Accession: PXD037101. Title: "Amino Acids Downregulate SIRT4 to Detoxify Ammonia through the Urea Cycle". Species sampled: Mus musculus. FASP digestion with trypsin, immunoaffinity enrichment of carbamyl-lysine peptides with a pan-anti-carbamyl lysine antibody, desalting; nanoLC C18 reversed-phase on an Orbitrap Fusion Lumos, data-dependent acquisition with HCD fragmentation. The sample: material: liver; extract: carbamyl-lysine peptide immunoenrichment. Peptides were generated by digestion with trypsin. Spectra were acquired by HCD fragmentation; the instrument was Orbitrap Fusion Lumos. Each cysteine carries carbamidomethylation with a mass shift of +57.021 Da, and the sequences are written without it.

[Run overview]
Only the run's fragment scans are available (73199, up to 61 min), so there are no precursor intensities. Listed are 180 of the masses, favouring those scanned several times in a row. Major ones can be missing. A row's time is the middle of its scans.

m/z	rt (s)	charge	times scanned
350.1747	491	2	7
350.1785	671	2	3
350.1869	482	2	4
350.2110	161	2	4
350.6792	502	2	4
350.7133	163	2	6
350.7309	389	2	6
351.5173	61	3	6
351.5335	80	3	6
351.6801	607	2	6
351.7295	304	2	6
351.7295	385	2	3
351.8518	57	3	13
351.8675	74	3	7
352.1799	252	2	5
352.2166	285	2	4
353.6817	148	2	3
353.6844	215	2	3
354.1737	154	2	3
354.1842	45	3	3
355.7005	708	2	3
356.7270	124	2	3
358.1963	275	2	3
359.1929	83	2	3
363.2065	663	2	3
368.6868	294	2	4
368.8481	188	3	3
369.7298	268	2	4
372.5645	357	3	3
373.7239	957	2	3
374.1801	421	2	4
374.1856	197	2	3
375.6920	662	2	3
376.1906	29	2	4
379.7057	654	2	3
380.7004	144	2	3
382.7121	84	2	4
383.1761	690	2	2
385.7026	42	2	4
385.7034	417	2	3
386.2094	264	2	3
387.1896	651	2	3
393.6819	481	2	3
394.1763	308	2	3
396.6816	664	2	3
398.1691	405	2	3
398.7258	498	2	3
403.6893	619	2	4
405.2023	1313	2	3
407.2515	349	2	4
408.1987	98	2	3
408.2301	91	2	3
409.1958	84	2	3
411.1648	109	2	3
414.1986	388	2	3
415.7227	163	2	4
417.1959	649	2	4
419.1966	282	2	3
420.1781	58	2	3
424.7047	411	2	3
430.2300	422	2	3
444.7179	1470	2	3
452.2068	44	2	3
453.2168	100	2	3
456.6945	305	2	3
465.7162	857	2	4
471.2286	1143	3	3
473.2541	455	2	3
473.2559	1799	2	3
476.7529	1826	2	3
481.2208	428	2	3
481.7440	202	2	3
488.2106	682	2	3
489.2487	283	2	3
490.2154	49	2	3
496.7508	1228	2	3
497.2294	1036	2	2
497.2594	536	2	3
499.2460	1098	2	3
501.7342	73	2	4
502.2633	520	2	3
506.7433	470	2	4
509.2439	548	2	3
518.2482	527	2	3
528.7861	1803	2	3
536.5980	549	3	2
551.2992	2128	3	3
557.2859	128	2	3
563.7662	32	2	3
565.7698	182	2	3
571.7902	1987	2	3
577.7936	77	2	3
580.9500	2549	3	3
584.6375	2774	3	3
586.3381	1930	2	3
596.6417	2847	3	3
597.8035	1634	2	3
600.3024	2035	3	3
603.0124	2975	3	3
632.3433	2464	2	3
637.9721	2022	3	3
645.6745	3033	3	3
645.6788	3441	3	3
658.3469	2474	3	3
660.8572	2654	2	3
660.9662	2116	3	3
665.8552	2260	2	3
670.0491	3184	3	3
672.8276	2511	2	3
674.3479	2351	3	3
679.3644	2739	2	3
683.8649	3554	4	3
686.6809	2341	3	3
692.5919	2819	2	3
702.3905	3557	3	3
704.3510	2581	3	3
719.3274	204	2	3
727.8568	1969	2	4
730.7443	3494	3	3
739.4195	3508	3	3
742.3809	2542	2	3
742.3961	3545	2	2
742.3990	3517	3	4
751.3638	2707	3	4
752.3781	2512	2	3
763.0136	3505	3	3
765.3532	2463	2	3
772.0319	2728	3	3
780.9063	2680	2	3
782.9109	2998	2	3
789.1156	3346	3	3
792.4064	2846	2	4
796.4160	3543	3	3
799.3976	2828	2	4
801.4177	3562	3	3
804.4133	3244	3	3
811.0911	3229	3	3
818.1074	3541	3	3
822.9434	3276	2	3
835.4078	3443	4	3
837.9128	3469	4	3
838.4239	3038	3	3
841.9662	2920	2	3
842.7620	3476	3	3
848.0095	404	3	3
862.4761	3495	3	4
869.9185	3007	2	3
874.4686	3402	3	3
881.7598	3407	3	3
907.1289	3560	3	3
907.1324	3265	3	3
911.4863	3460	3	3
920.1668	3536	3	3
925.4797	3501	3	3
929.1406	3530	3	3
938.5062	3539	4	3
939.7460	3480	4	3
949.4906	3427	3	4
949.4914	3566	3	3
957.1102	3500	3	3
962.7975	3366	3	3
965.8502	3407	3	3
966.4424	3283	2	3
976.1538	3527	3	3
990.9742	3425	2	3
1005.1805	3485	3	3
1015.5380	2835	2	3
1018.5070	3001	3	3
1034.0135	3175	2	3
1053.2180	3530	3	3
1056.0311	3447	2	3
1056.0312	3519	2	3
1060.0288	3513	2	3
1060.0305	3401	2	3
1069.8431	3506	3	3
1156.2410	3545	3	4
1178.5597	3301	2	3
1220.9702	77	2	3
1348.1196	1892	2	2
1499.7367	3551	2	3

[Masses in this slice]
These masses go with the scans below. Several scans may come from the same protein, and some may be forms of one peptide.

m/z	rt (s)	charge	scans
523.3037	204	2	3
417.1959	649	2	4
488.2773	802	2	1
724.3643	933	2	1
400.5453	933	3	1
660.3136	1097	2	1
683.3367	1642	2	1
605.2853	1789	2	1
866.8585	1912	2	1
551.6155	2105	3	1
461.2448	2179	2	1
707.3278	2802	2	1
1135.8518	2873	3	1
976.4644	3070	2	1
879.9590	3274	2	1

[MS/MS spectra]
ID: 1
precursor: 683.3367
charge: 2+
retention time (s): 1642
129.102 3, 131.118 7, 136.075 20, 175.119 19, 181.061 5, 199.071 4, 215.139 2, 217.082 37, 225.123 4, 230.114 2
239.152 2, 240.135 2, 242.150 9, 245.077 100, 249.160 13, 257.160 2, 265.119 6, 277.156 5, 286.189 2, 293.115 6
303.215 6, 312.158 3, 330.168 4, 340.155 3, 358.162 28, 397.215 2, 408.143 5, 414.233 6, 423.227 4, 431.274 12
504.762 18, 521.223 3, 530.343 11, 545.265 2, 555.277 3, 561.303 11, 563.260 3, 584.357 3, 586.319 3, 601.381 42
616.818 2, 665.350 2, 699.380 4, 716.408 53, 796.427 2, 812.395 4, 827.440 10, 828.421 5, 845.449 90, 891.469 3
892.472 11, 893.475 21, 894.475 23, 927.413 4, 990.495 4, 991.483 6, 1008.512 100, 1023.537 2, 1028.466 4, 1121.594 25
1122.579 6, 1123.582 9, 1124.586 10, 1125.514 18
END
Assignments: 136.075: Imm-Y, 175.119: y1, 217.082: a2, 245.077: b2, 249.160: internal LY-CO, 257.160: internal QK, 265.119: internal YE-CO, 277.156: internal LY, 286.189: y2-NH3, 293.115: internal YE, 303.215: y2, 330.168: a3, 340.155: b3-H2O, 358.162: b3, 408.143: internal YED, 423.227: y7²⁺, 431.274: y3, 504.762: y8²⁺, 521.223: b4, 530.343: y4, 561.303: y9²⁺, 584.357: y5-NH3, 601.381: y5, 616.818: y10-H2O²⁺, 699.380: y6-NH3, 716.408: y6, 827.440: y7-H2O, 828.421: y7-NH3, 845.449: y7, 990.495: y8-H2O, 991.483: y8-NH3, 1008.512: y8, 1121.594: y9
Interpretation: DELYEDAVQKR
Confidence: 0.99
Probable co-eluting peptide: LQPTDSFTQSSR (2+), giving 242.150: b2, 555.277: b5, 812.395: y7, 927.413: y8, 1028.466: y9, 1125.514: y10

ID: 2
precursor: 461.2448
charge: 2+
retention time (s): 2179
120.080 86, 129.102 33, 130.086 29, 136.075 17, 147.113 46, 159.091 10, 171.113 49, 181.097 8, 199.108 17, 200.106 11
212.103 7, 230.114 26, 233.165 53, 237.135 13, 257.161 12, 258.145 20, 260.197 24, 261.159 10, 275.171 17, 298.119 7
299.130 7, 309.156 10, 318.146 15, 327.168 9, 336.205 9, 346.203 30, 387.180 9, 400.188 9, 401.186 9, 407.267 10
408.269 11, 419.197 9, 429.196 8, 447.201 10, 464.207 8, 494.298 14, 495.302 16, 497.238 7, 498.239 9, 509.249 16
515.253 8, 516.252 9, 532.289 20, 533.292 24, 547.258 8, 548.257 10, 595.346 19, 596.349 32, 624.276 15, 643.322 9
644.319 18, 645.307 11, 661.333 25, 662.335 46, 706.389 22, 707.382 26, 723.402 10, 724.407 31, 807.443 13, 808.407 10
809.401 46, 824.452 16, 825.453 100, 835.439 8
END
Assignments: 120.080: Imm-F, 129.102: y1-H2O, 130.086: y1-NH3, 147.113: y1, 159.091: Imm-W, 233.165: a2, 257.161: y2-H2O, 258.145: y2-NH3, 261.159: b2, 275.171: y2, 346.203: y3, 515.253: y4-NH3, 532.289: y4, 643.322: y5-H2O, 661.333: y5, 808.407: y6
Interpretation: LFEWAQK
Confidence: 0.99

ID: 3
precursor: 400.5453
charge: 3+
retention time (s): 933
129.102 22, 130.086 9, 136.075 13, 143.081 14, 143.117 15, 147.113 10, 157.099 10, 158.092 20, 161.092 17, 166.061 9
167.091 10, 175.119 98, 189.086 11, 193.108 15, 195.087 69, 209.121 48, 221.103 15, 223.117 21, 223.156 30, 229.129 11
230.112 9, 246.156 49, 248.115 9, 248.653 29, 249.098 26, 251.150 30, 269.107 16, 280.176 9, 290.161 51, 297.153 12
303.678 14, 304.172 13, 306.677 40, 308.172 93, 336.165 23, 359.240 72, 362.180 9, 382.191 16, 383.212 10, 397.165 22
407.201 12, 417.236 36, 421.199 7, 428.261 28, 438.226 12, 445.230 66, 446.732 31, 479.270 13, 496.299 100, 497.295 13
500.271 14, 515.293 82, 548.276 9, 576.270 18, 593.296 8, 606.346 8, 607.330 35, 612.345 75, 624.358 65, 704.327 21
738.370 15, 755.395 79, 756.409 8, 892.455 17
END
Assignments: 158.092: y1-NH3, 167.091: a2, 175.119: y1, 195.087: b2, 223.117: b4²⁺, 223.156: internal IH-CO, 229.129: y2-NH3, 246.156: y2, 248.653: y4²⁺, 251.150: internal IH, 269.107: internal HM, 280.176: a3, 290.161: b3-H2O, 304.172: y5-NH3²⁺, 308.172: b3, 359.240: y3, 382.191: internal IHM, 397.165: internal HMQ, 417.236: a4, 421.199: b7²⁺, 445.230: b4, 446.732: y7²⁺, 479.270: y4-NH3, 496.299: y4, 548.276: a5, 576.270: b5, 607.330: y5-NH3, 624.358: y5, 704.327: b6, 738.370: y6-NH3, 755.395: y6, 892.455: y7
Interpretation: HGIHMQHIAR
Confidence: 0.99

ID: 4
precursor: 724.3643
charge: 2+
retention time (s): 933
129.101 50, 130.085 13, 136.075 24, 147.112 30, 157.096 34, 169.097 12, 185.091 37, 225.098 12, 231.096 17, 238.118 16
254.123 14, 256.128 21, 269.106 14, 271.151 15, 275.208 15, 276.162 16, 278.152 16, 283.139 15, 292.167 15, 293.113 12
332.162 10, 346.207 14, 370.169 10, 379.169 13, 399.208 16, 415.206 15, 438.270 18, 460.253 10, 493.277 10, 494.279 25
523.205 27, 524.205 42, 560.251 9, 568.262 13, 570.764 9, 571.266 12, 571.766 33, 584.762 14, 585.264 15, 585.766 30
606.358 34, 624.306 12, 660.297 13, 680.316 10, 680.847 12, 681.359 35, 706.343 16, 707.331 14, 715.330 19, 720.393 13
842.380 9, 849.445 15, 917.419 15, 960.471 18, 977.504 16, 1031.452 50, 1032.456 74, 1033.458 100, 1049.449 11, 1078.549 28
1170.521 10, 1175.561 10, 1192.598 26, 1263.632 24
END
Assignments: 129.101: y1-H2O, 130.085: y1-NH3, 136.075: Imm-Y, 147.112: y1, 157.096: a2, 185.091: b2, 238.118: b3-H2O, 256.128: b3, 275.208: y2, 283.139: internal PAN, 370.169: b4, 438.270: y3, 460.253: internal PAYK, 606.358: y5, 680.847: y12²⁺, 720.393: y6, 849.445: y7, 960.471: y8-NH3, 977.504: y8, 1078.549: y9, 1175.561: y10-NH3, 1192.598: y10, 1263.632: y11
Interpretation: SPANTQENPAYKK
Confidence: 0.99

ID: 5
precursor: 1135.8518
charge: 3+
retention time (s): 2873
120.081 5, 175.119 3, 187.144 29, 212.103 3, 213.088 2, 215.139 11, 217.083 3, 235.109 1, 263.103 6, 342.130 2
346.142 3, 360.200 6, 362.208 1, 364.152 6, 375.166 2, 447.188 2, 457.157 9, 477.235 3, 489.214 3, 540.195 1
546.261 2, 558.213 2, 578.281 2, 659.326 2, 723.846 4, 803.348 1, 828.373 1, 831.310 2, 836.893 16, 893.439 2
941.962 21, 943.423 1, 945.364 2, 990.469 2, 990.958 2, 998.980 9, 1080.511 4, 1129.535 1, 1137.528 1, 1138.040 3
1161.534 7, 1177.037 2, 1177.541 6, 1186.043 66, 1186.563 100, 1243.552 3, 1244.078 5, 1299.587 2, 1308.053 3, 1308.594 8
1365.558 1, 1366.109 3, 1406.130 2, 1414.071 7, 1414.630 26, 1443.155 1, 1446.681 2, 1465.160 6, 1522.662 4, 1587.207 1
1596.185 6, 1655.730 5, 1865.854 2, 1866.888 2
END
Assignments: 120.081: Imm-F, 175.119: y1, 187.144: a2, 212.103: internal NP, 213.088: internal PD, 215.139: b2, 217.083: internal DT, 235.109: internal FD-CO, 263.103: internal FD, 342.130: internal PDE, 346.142: internal FDT-H2O, 360.200: y3, 362.208: b3, 364.152: internal FDT, 375.166: internal YNP, 457.157: internal PDED, 477.235: b4, 546.261: y5, 578.281: b5, 659.326: y12²⁺, 723.846: y13²⁺, 828.373: y15-NH3²⁺, 836.893: y15²⁺, 893.439: y16²⁺, 941.962: y17²⁺, 990.469: y18-NH3²⁺, 998.980: y18²⁺, 1080.511: y19²⁺, 1129.535: y20-NH3²⁺, 1138.040: y20²⁺, 1161.534: y11, 1177.541: y21-H2O²⁺, 1186.563: y21²⁺, 1244.078: y22²⁺, 1299.587: y23-H2O²⁺, 1308.594: y23²⁺, 1366.109: y24²⁺, 1406.130: y25-NH3²⁺, 1414.630: y25²⁺, 1446.681: y13, 1465.160: y26²⁺, 1522.662: y27²⁺, 1587.207: y28-H2O²⁺, 1596.185: y28²⁺, 1655.730: y15-NH3
Interpretation: TIFDTPDEDPN[Deamidated]YNPLPEERPGGFAWGEGQR
Confidence: 0.98

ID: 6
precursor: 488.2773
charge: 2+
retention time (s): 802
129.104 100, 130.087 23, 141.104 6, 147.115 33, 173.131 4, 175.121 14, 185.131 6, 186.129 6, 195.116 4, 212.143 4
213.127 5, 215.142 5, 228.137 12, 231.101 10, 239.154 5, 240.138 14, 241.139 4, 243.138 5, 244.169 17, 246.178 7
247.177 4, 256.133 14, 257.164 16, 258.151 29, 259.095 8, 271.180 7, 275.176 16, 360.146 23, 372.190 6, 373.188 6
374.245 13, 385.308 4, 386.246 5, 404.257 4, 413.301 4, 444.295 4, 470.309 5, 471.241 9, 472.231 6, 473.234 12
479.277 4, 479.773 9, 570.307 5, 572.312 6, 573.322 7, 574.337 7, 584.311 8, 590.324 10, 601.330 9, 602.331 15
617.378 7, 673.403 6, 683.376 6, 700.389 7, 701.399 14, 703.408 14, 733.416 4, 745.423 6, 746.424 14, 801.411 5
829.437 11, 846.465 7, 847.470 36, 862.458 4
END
Assignments: no ion series assigned
Interpretation: not identified

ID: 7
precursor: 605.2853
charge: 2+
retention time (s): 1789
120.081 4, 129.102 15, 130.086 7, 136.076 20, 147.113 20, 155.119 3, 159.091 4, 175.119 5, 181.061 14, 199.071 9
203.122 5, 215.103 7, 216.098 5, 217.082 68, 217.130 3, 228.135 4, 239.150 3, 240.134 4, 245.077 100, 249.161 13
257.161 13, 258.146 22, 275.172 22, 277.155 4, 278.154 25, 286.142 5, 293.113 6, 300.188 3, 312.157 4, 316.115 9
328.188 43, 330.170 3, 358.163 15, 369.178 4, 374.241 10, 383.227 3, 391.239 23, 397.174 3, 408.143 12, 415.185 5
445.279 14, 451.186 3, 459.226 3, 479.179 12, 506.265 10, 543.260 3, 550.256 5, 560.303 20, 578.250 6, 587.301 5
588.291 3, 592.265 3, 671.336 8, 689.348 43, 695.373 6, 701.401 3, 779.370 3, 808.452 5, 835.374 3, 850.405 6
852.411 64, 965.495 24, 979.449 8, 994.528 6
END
Compared with scan 1, the neutral mass is about 156.10 Da lighter. Shared peaks include that scan's b2 and b3. Shifted by that mass: that scan's y2 to 147.113 (y1 here), y3 to 275.172 (y2 here), y4 to 374.241 (y3 here), y5 to 445.279 (y4 here), y6 to 560.303 (y5 here).
Assignments: 129.102: y1-H2O, 130.086: y1-NH3, 136.076: Imm-Y, 147.113: y1, 217.082: a2, 228.135: internal VQ, 245.077: b2, 249.161: internal LY-CO, 257.161: y2-H2O, 258.146: y2-NH3, 275.172: y2, 277.155: internal LY, 286.142: internal DAV, 293.113: internal YE, 316.115: internal EDA, 330.170: a3, 358.163: b3, 374.241: y3, 408.143: internal YED, 415.185: internal EDAV, 445.279: y4, 479.179: internal YEDA, 560.303: y5, 671.336: y6-H2O, 689.348: y6, 852.411: y7, 965.495: y8
Interpretation: DELYEDAVQK
Confidence: 0.99

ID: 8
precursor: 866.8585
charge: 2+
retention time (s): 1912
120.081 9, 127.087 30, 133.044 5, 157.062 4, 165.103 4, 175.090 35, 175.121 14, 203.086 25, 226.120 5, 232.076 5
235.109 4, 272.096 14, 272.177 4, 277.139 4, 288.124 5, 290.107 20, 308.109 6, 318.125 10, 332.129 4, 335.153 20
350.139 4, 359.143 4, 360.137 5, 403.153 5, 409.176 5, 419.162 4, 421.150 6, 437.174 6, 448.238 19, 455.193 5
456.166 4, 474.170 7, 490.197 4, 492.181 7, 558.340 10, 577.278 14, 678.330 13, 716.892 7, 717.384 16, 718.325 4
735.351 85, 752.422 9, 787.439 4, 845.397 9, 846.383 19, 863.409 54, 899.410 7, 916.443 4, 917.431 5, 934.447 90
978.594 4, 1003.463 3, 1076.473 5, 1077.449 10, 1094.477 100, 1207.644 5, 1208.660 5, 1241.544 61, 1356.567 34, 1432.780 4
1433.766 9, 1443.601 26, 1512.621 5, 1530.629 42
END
Assignments: 120.081: Imm-F, 133.044: Imm-C(cam), 175.090: a2, 175.121: y1, 203.086: b2, 232.076: internal CA, 308.109: internal FC, 318.125: y2-NH3, 332.129: internal SDF-H2O, 335.153: y2, 350.139: internal SDF, 359.143: b4-H2O, 360.137: internal CAQ, 448.238: y3, 474.170: b5-H2O, 492.181: b5, 577.278: y4, 678.330: y5, 718.325: y6-NH3, 735.351: y6, 845.397: y7-H2O, 846.383: y7-NH3, 863.409: y7, 916.443: y8-H2O, 917.431: y8-NH3, 934.447: y8, 1076.473: y9-H2O, 1077.449: y9-NH3, 1094.477: y9, 1241.544: y10, 1356.567: y11, 1443.601: y12, 1512.621: y13-H2O, 1530.629: y13
Interpretation: AMSSDFCAQGTEICR
Confidence: 0.99

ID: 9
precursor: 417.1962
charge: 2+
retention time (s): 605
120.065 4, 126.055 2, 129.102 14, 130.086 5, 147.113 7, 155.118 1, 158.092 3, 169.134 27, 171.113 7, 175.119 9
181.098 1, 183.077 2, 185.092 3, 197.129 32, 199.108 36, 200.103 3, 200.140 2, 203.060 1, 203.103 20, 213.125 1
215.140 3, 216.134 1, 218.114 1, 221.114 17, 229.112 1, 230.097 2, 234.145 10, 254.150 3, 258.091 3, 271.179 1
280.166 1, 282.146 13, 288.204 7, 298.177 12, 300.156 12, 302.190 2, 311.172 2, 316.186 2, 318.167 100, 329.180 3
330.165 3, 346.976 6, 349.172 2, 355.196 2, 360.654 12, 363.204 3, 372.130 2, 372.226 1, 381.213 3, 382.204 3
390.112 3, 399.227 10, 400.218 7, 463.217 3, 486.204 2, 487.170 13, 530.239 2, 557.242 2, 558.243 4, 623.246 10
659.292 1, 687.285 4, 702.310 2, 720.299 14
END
Assignments: 129.102: y1-H2O, 130.086: y1-NH3, 147.113: y1, 216.134: y2-H2O, 234.145: y2, 349.172: y3, 360.654: y6²⁺, 463.217: y4, 623.246: y5, 687.285: b6, 720.299: y6
Interpretation: IPCNDSK
Confidence: 0.90

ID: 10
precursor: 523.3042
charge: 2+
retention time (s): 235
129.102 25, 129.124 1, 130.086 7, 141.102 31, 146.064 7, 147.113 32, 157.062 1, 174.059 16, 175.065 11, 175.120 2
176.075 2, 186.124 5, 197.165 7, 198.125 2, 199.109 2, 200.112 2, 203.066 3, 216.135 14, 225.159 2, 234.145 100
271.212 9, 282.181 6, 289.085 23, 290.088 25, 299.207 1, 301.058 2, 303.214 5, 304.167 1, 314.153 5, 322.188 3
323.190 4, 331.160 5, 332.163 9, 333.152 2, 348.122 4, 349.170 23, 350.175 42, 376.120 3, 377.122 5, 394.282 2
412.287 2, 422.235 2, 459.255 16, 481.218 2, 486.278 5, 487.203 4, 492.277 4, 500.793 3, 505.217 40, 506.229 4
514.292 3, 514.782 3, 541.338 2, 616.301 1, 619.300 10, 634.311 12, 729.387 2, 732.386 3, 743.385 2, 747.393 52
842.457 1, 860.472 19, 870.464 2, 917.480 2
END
Assignments: 175.120: y1, 186.124: b2, 271.212: a3, 282.181: b3-NH3, 299.207: b3, 394.282: b4-H2O, 412.287: b4, 422.235: y8-NH3²⁺, 459.255: y9²⁺, 514.292: precursor-H2O²⁺, 514.782: precursor-NH3²⁺, 616.301: y6-H2O, 634.311: y6, 729.387: y7-H2O, 747.393: y7, 842.457: y8-H2O, 860.472: y8
Interpretation: KGLIDSSGLR
Confidence: 0.98

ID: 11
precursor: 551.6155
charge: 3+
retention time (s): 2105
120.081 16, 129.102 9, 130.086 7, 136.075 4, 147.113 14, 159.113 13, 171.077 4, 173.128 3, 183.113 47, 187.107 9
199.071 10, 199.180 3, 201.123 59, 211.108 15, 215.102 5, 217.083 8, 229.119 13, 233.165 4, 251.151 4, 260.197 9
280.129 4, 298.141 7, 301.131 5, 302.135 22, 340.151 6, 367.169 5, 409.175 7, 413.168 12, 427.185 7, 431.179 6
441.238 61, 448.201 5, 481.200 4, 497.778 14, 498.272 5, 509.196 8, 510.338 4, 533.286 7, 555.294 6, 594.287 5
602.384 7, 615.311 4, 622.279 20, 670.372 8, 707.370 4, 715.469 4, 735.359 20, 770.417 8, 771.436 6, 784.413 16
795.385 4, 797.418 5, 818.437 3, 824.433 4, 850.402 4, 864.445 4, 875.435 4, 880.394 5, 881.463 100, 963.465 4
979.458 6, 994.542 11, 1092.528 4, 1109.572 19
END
Assignments: 129.102: y1-H2O, 130.086: y1-NH3, 147.113: y1, 159.113: internal SV-CO, 187.107: internal SV, 199.071: internal ES-H2O, 201.123: a2, 211.108: b2-H2O, 215.102: internal VD, 217.083: internal ES, 229.119: b2, 251.151: internal HL, 260.197: y2, 302.135: internal SVD, 340.151: b3-H2O, 427.185: b4-H2O, 431.179: internal ESVD, 441.238: y7²⁺, 497.778: y8²⁺, 509.196: internal PNCH, 510.338: y4, 555.294: y9²⁺, 622.279: internal PNCHL, 670.372: y5, 735.359: internal PNCHLI, 784.413: y6, 864.445: y7-NH3, 881.463: y7, 994.542: y8, 1109.572: y9
Interpretation: EVESVDLPNCHLIK
Confidence: 0.99

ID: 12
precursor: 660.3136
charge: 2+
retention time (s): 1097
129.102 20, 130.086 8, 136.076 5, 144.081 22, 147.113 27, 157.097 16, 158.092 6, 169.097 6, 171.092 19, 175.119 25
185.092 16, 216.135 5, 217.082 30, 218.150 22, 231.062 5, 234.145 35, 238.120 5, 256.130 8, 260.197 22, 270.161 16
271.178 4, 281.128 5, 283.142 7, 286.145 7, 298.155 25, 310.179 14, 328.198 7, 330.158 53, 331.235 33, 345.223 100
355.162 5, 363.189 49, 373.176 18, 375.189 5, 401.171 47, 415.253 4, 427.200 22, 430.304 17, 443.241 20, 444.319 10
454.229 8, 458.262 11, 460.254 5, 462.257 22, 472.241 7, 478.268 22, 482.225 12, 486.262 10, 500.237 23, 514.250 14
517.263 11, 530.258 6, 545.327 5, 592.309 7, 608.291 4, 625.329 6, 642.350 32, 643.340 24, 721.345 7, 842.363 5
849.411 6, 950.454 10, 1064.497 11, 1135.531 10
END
Relative to scan 4, this peptide measures about 128.10 Da lighter. Recurring here: scan 4's b2, b3 and y1. Moved by the same mass: scan 4's y5 to 478.268 (y4 here), y7 to 721.345 (y6 here), y8 to 849.411 (y7 here), y9 to 950.454 (y8 here), y10 to 1064.497 (y9 here).
Assignments: 129.102: y1-H2O, 130.086: y1-NH3, 136.076: Imm-Y, 147.113: y1, 157.097: a2, 185.092: b2, 238.120: b3-H2O, 256.130: b3, 310.179: y2, 460.254: y4-H2O, 478.268: y4, 592.309: y5, 608.291: y11-NH3²⁺, 721.345: y6, 842.363: b8, 849.411: y7, 950.454: y8, 1064.497: y9, 1135.531: y10
Interpretation: SPANTQENPAYK
Confidence: 0.99

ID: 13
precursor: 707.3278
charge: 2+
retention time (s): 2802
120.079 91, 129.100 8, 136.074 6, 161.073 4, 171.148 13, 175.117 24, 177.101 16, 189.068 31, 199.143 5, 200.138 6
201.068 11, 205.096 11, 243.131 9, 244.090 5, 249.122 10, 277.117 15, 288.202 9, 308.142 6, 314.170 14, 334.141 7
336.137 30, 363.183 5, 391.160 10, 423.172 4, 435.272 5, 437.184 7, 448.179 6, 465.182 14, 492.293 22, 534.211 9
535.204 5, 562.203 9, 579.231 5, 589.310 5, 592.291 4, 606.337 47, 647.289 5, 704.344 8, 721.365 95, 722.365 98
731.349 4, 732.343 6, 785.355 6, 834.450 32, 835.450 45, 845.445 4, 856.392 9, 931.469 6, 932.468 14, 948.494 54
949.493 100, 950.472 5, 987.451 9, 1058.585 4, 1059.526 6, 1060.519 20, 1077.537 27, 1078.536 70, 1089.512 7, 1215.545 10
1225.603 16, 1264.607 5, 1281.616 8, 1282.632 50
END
Assignments: 120.079: Imm-F, 161.073: a2, 175.117: y1, 177.101: internal GF-CO, 189.068: b2, 205.096: internal GF, 249.122: internal FE-CO, 277.117: internal FE, 288.202: y2, 308.142: a3, 334.141: internal GFE, 336.137: b3, 391.160: internal FEN, 435.272: y3, 437.184: a4, 465.182: b4, 492.293: y4, 562.203: b5-NH3, 579.231: b5, 589.310: y5-NH3, 606.337: y5, 704.344: y6-NH3, 721.365: y6, 722.365: y6 13C, 834.450: y7, 835.450: y7 13C, 931.469: y8-NH3, 932.468: y8-NH3 13C, 948.494: y8, 949.493: y8 13C, 1059.526: y9-H2O, 1060.519: y9-NH3, 1077.537: y9, 1078.536: y9 13C, 1264.607: y11-NH3, 1281.616: y11
Interpretation: MGFENIDNGFLR isolated at M+1
Confidence: 0.90

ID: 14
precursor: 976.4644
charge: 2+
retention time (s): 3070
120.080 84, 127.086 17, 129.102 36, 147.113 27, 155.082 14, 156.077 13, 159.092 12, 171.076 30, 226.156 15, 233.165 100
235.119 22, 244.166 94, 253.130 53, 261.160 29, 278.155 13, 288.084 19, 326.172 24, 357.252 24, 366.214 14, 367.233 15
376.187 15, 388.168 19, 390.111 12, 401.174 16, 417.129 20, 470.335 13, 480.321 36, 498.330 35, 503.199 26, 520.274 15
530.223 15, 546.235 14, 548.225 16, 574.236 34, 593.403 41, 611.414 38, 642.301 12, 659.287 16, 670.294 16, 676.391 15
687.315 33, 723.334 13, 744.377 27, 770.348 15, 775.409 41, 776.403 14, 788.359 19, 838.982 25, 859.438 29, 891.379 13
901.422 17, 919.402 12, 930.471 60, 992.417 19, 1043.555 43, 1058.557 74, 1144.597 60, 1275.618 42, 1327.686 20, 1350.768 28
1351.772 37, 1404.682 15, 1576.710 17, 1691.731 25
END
Assignments: 120.080: Imm-F, 129.102: y1-H2O, 147.113: y1, 226.156: y2-H2O, 233.165: a2, 244.166: y2, 261.160: b2, 288.084: internal DGD, 357.252: y3, 376.187: b3, 390.111: internal DCN, 470.335: y4, 530.223: b5-H2O, 548.225: b5, 859.438: y7, 930.471: y8, 1043.555: y9, 1144.597: y10, 1404.682: y12, 1576.710: y14, 1691.731: y15
Interpretation: FLDGDEMTLADCNLLPK
Confidence: 0.99

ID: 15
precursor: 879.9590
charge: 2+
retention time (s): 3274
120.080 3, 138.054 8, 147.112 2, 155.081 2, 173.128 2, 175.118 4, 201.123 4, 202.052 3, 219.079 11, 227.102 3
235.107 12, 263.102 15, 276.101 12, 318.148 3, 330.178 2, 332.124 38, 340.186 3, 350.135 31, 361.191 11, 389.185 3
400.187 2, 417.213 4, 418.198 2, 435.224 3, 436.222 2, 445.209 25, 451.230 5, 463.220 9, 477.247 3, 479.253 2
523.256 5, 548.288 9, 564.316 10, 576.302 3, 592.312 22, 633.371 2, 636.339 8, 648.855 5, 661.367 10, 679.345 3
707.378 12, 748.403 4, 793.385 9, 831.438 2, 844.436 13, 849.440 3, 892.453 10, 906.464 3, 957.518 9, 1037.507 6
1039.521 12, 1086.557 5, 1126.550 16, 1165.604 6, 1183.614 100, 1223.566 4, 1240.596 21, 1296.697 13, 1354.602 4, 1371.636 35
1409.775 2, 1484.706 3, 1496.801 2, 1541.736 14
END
Assignments: 120.080: Imm-F, 147.112: y1, 173.128: internal SL-CO, 201.123: internal SL, 227.102: internal PE, 235.107: a2, 263.102: b2, 318.148: y3-NH3, 332.124: b3-H2O, 340.186: internal LPE, 350.135: b3, 435.224: a4, 436.222: y4, 445.209: b4-H2O, 451.230: internal ELHA, 463.220: b4, 477.247: internal PELH, 523.256: y5, 576.302: b5, 592.312: y11²⁺, 636.339: y6, 648.855: y12²⁺, 661.367: internal PELHAL, 707.378: y7, 844.436: y8, 957.518: y9, 1086.557: y10, 1165.604: y11-H2O, 1183.614: y11, 1296.697: y12, 1409.775: y13, 1496.801: y14
Interpretation: DFSLLPELHALSTGMK
Confidence: 0.99

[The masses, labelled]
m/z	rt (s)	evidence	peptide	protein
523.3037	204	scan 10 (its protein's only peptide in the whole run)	KGLIDSSGLR	Moxd1 (rests on one peptide)
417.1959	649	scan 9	IPCNDSK	Eif3i
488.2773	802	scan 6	unlabelled	-
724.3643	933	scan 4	SPANTQENPAYKK	Acox2
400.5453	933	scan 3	HGIHMQHIAR	Acp1
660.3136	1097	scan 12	SPANTQENPAYK	Acox2
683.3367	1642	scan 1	DELYEDAVQKR	Acox2
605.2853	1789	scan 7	DELYEDAVQK	Acox2
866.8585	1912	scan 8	AMSSDFCAQGTEICR	Acox2
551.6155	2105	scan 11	EVESVDLPNCHLIK	Pon2
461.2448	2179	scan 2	LFEWAQK	Acox2
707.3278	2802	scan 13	MGFENIDNGFLR isolated at M+1	Acox2
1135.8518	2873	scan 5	TIFDTPDEDPN[Deamidated]YNPLPEERPGGFAWGEGQR	Derl2
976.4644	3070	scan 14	FLDGDEMTLADCNLLPK	Clic4
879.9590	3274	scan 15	DFSLLPELHALSTGMK	Acox2

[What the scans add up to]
- Scans 1, 2, 4, 7, 8, 12, 13 and 15: 8 peptides of Peroxisomal acyl-coenzyme A oxidase 2 (Acox2, Q9QXD1). These scans cover residues 74-84, 245-256, 379-409 and 649-668 of its 681 residues.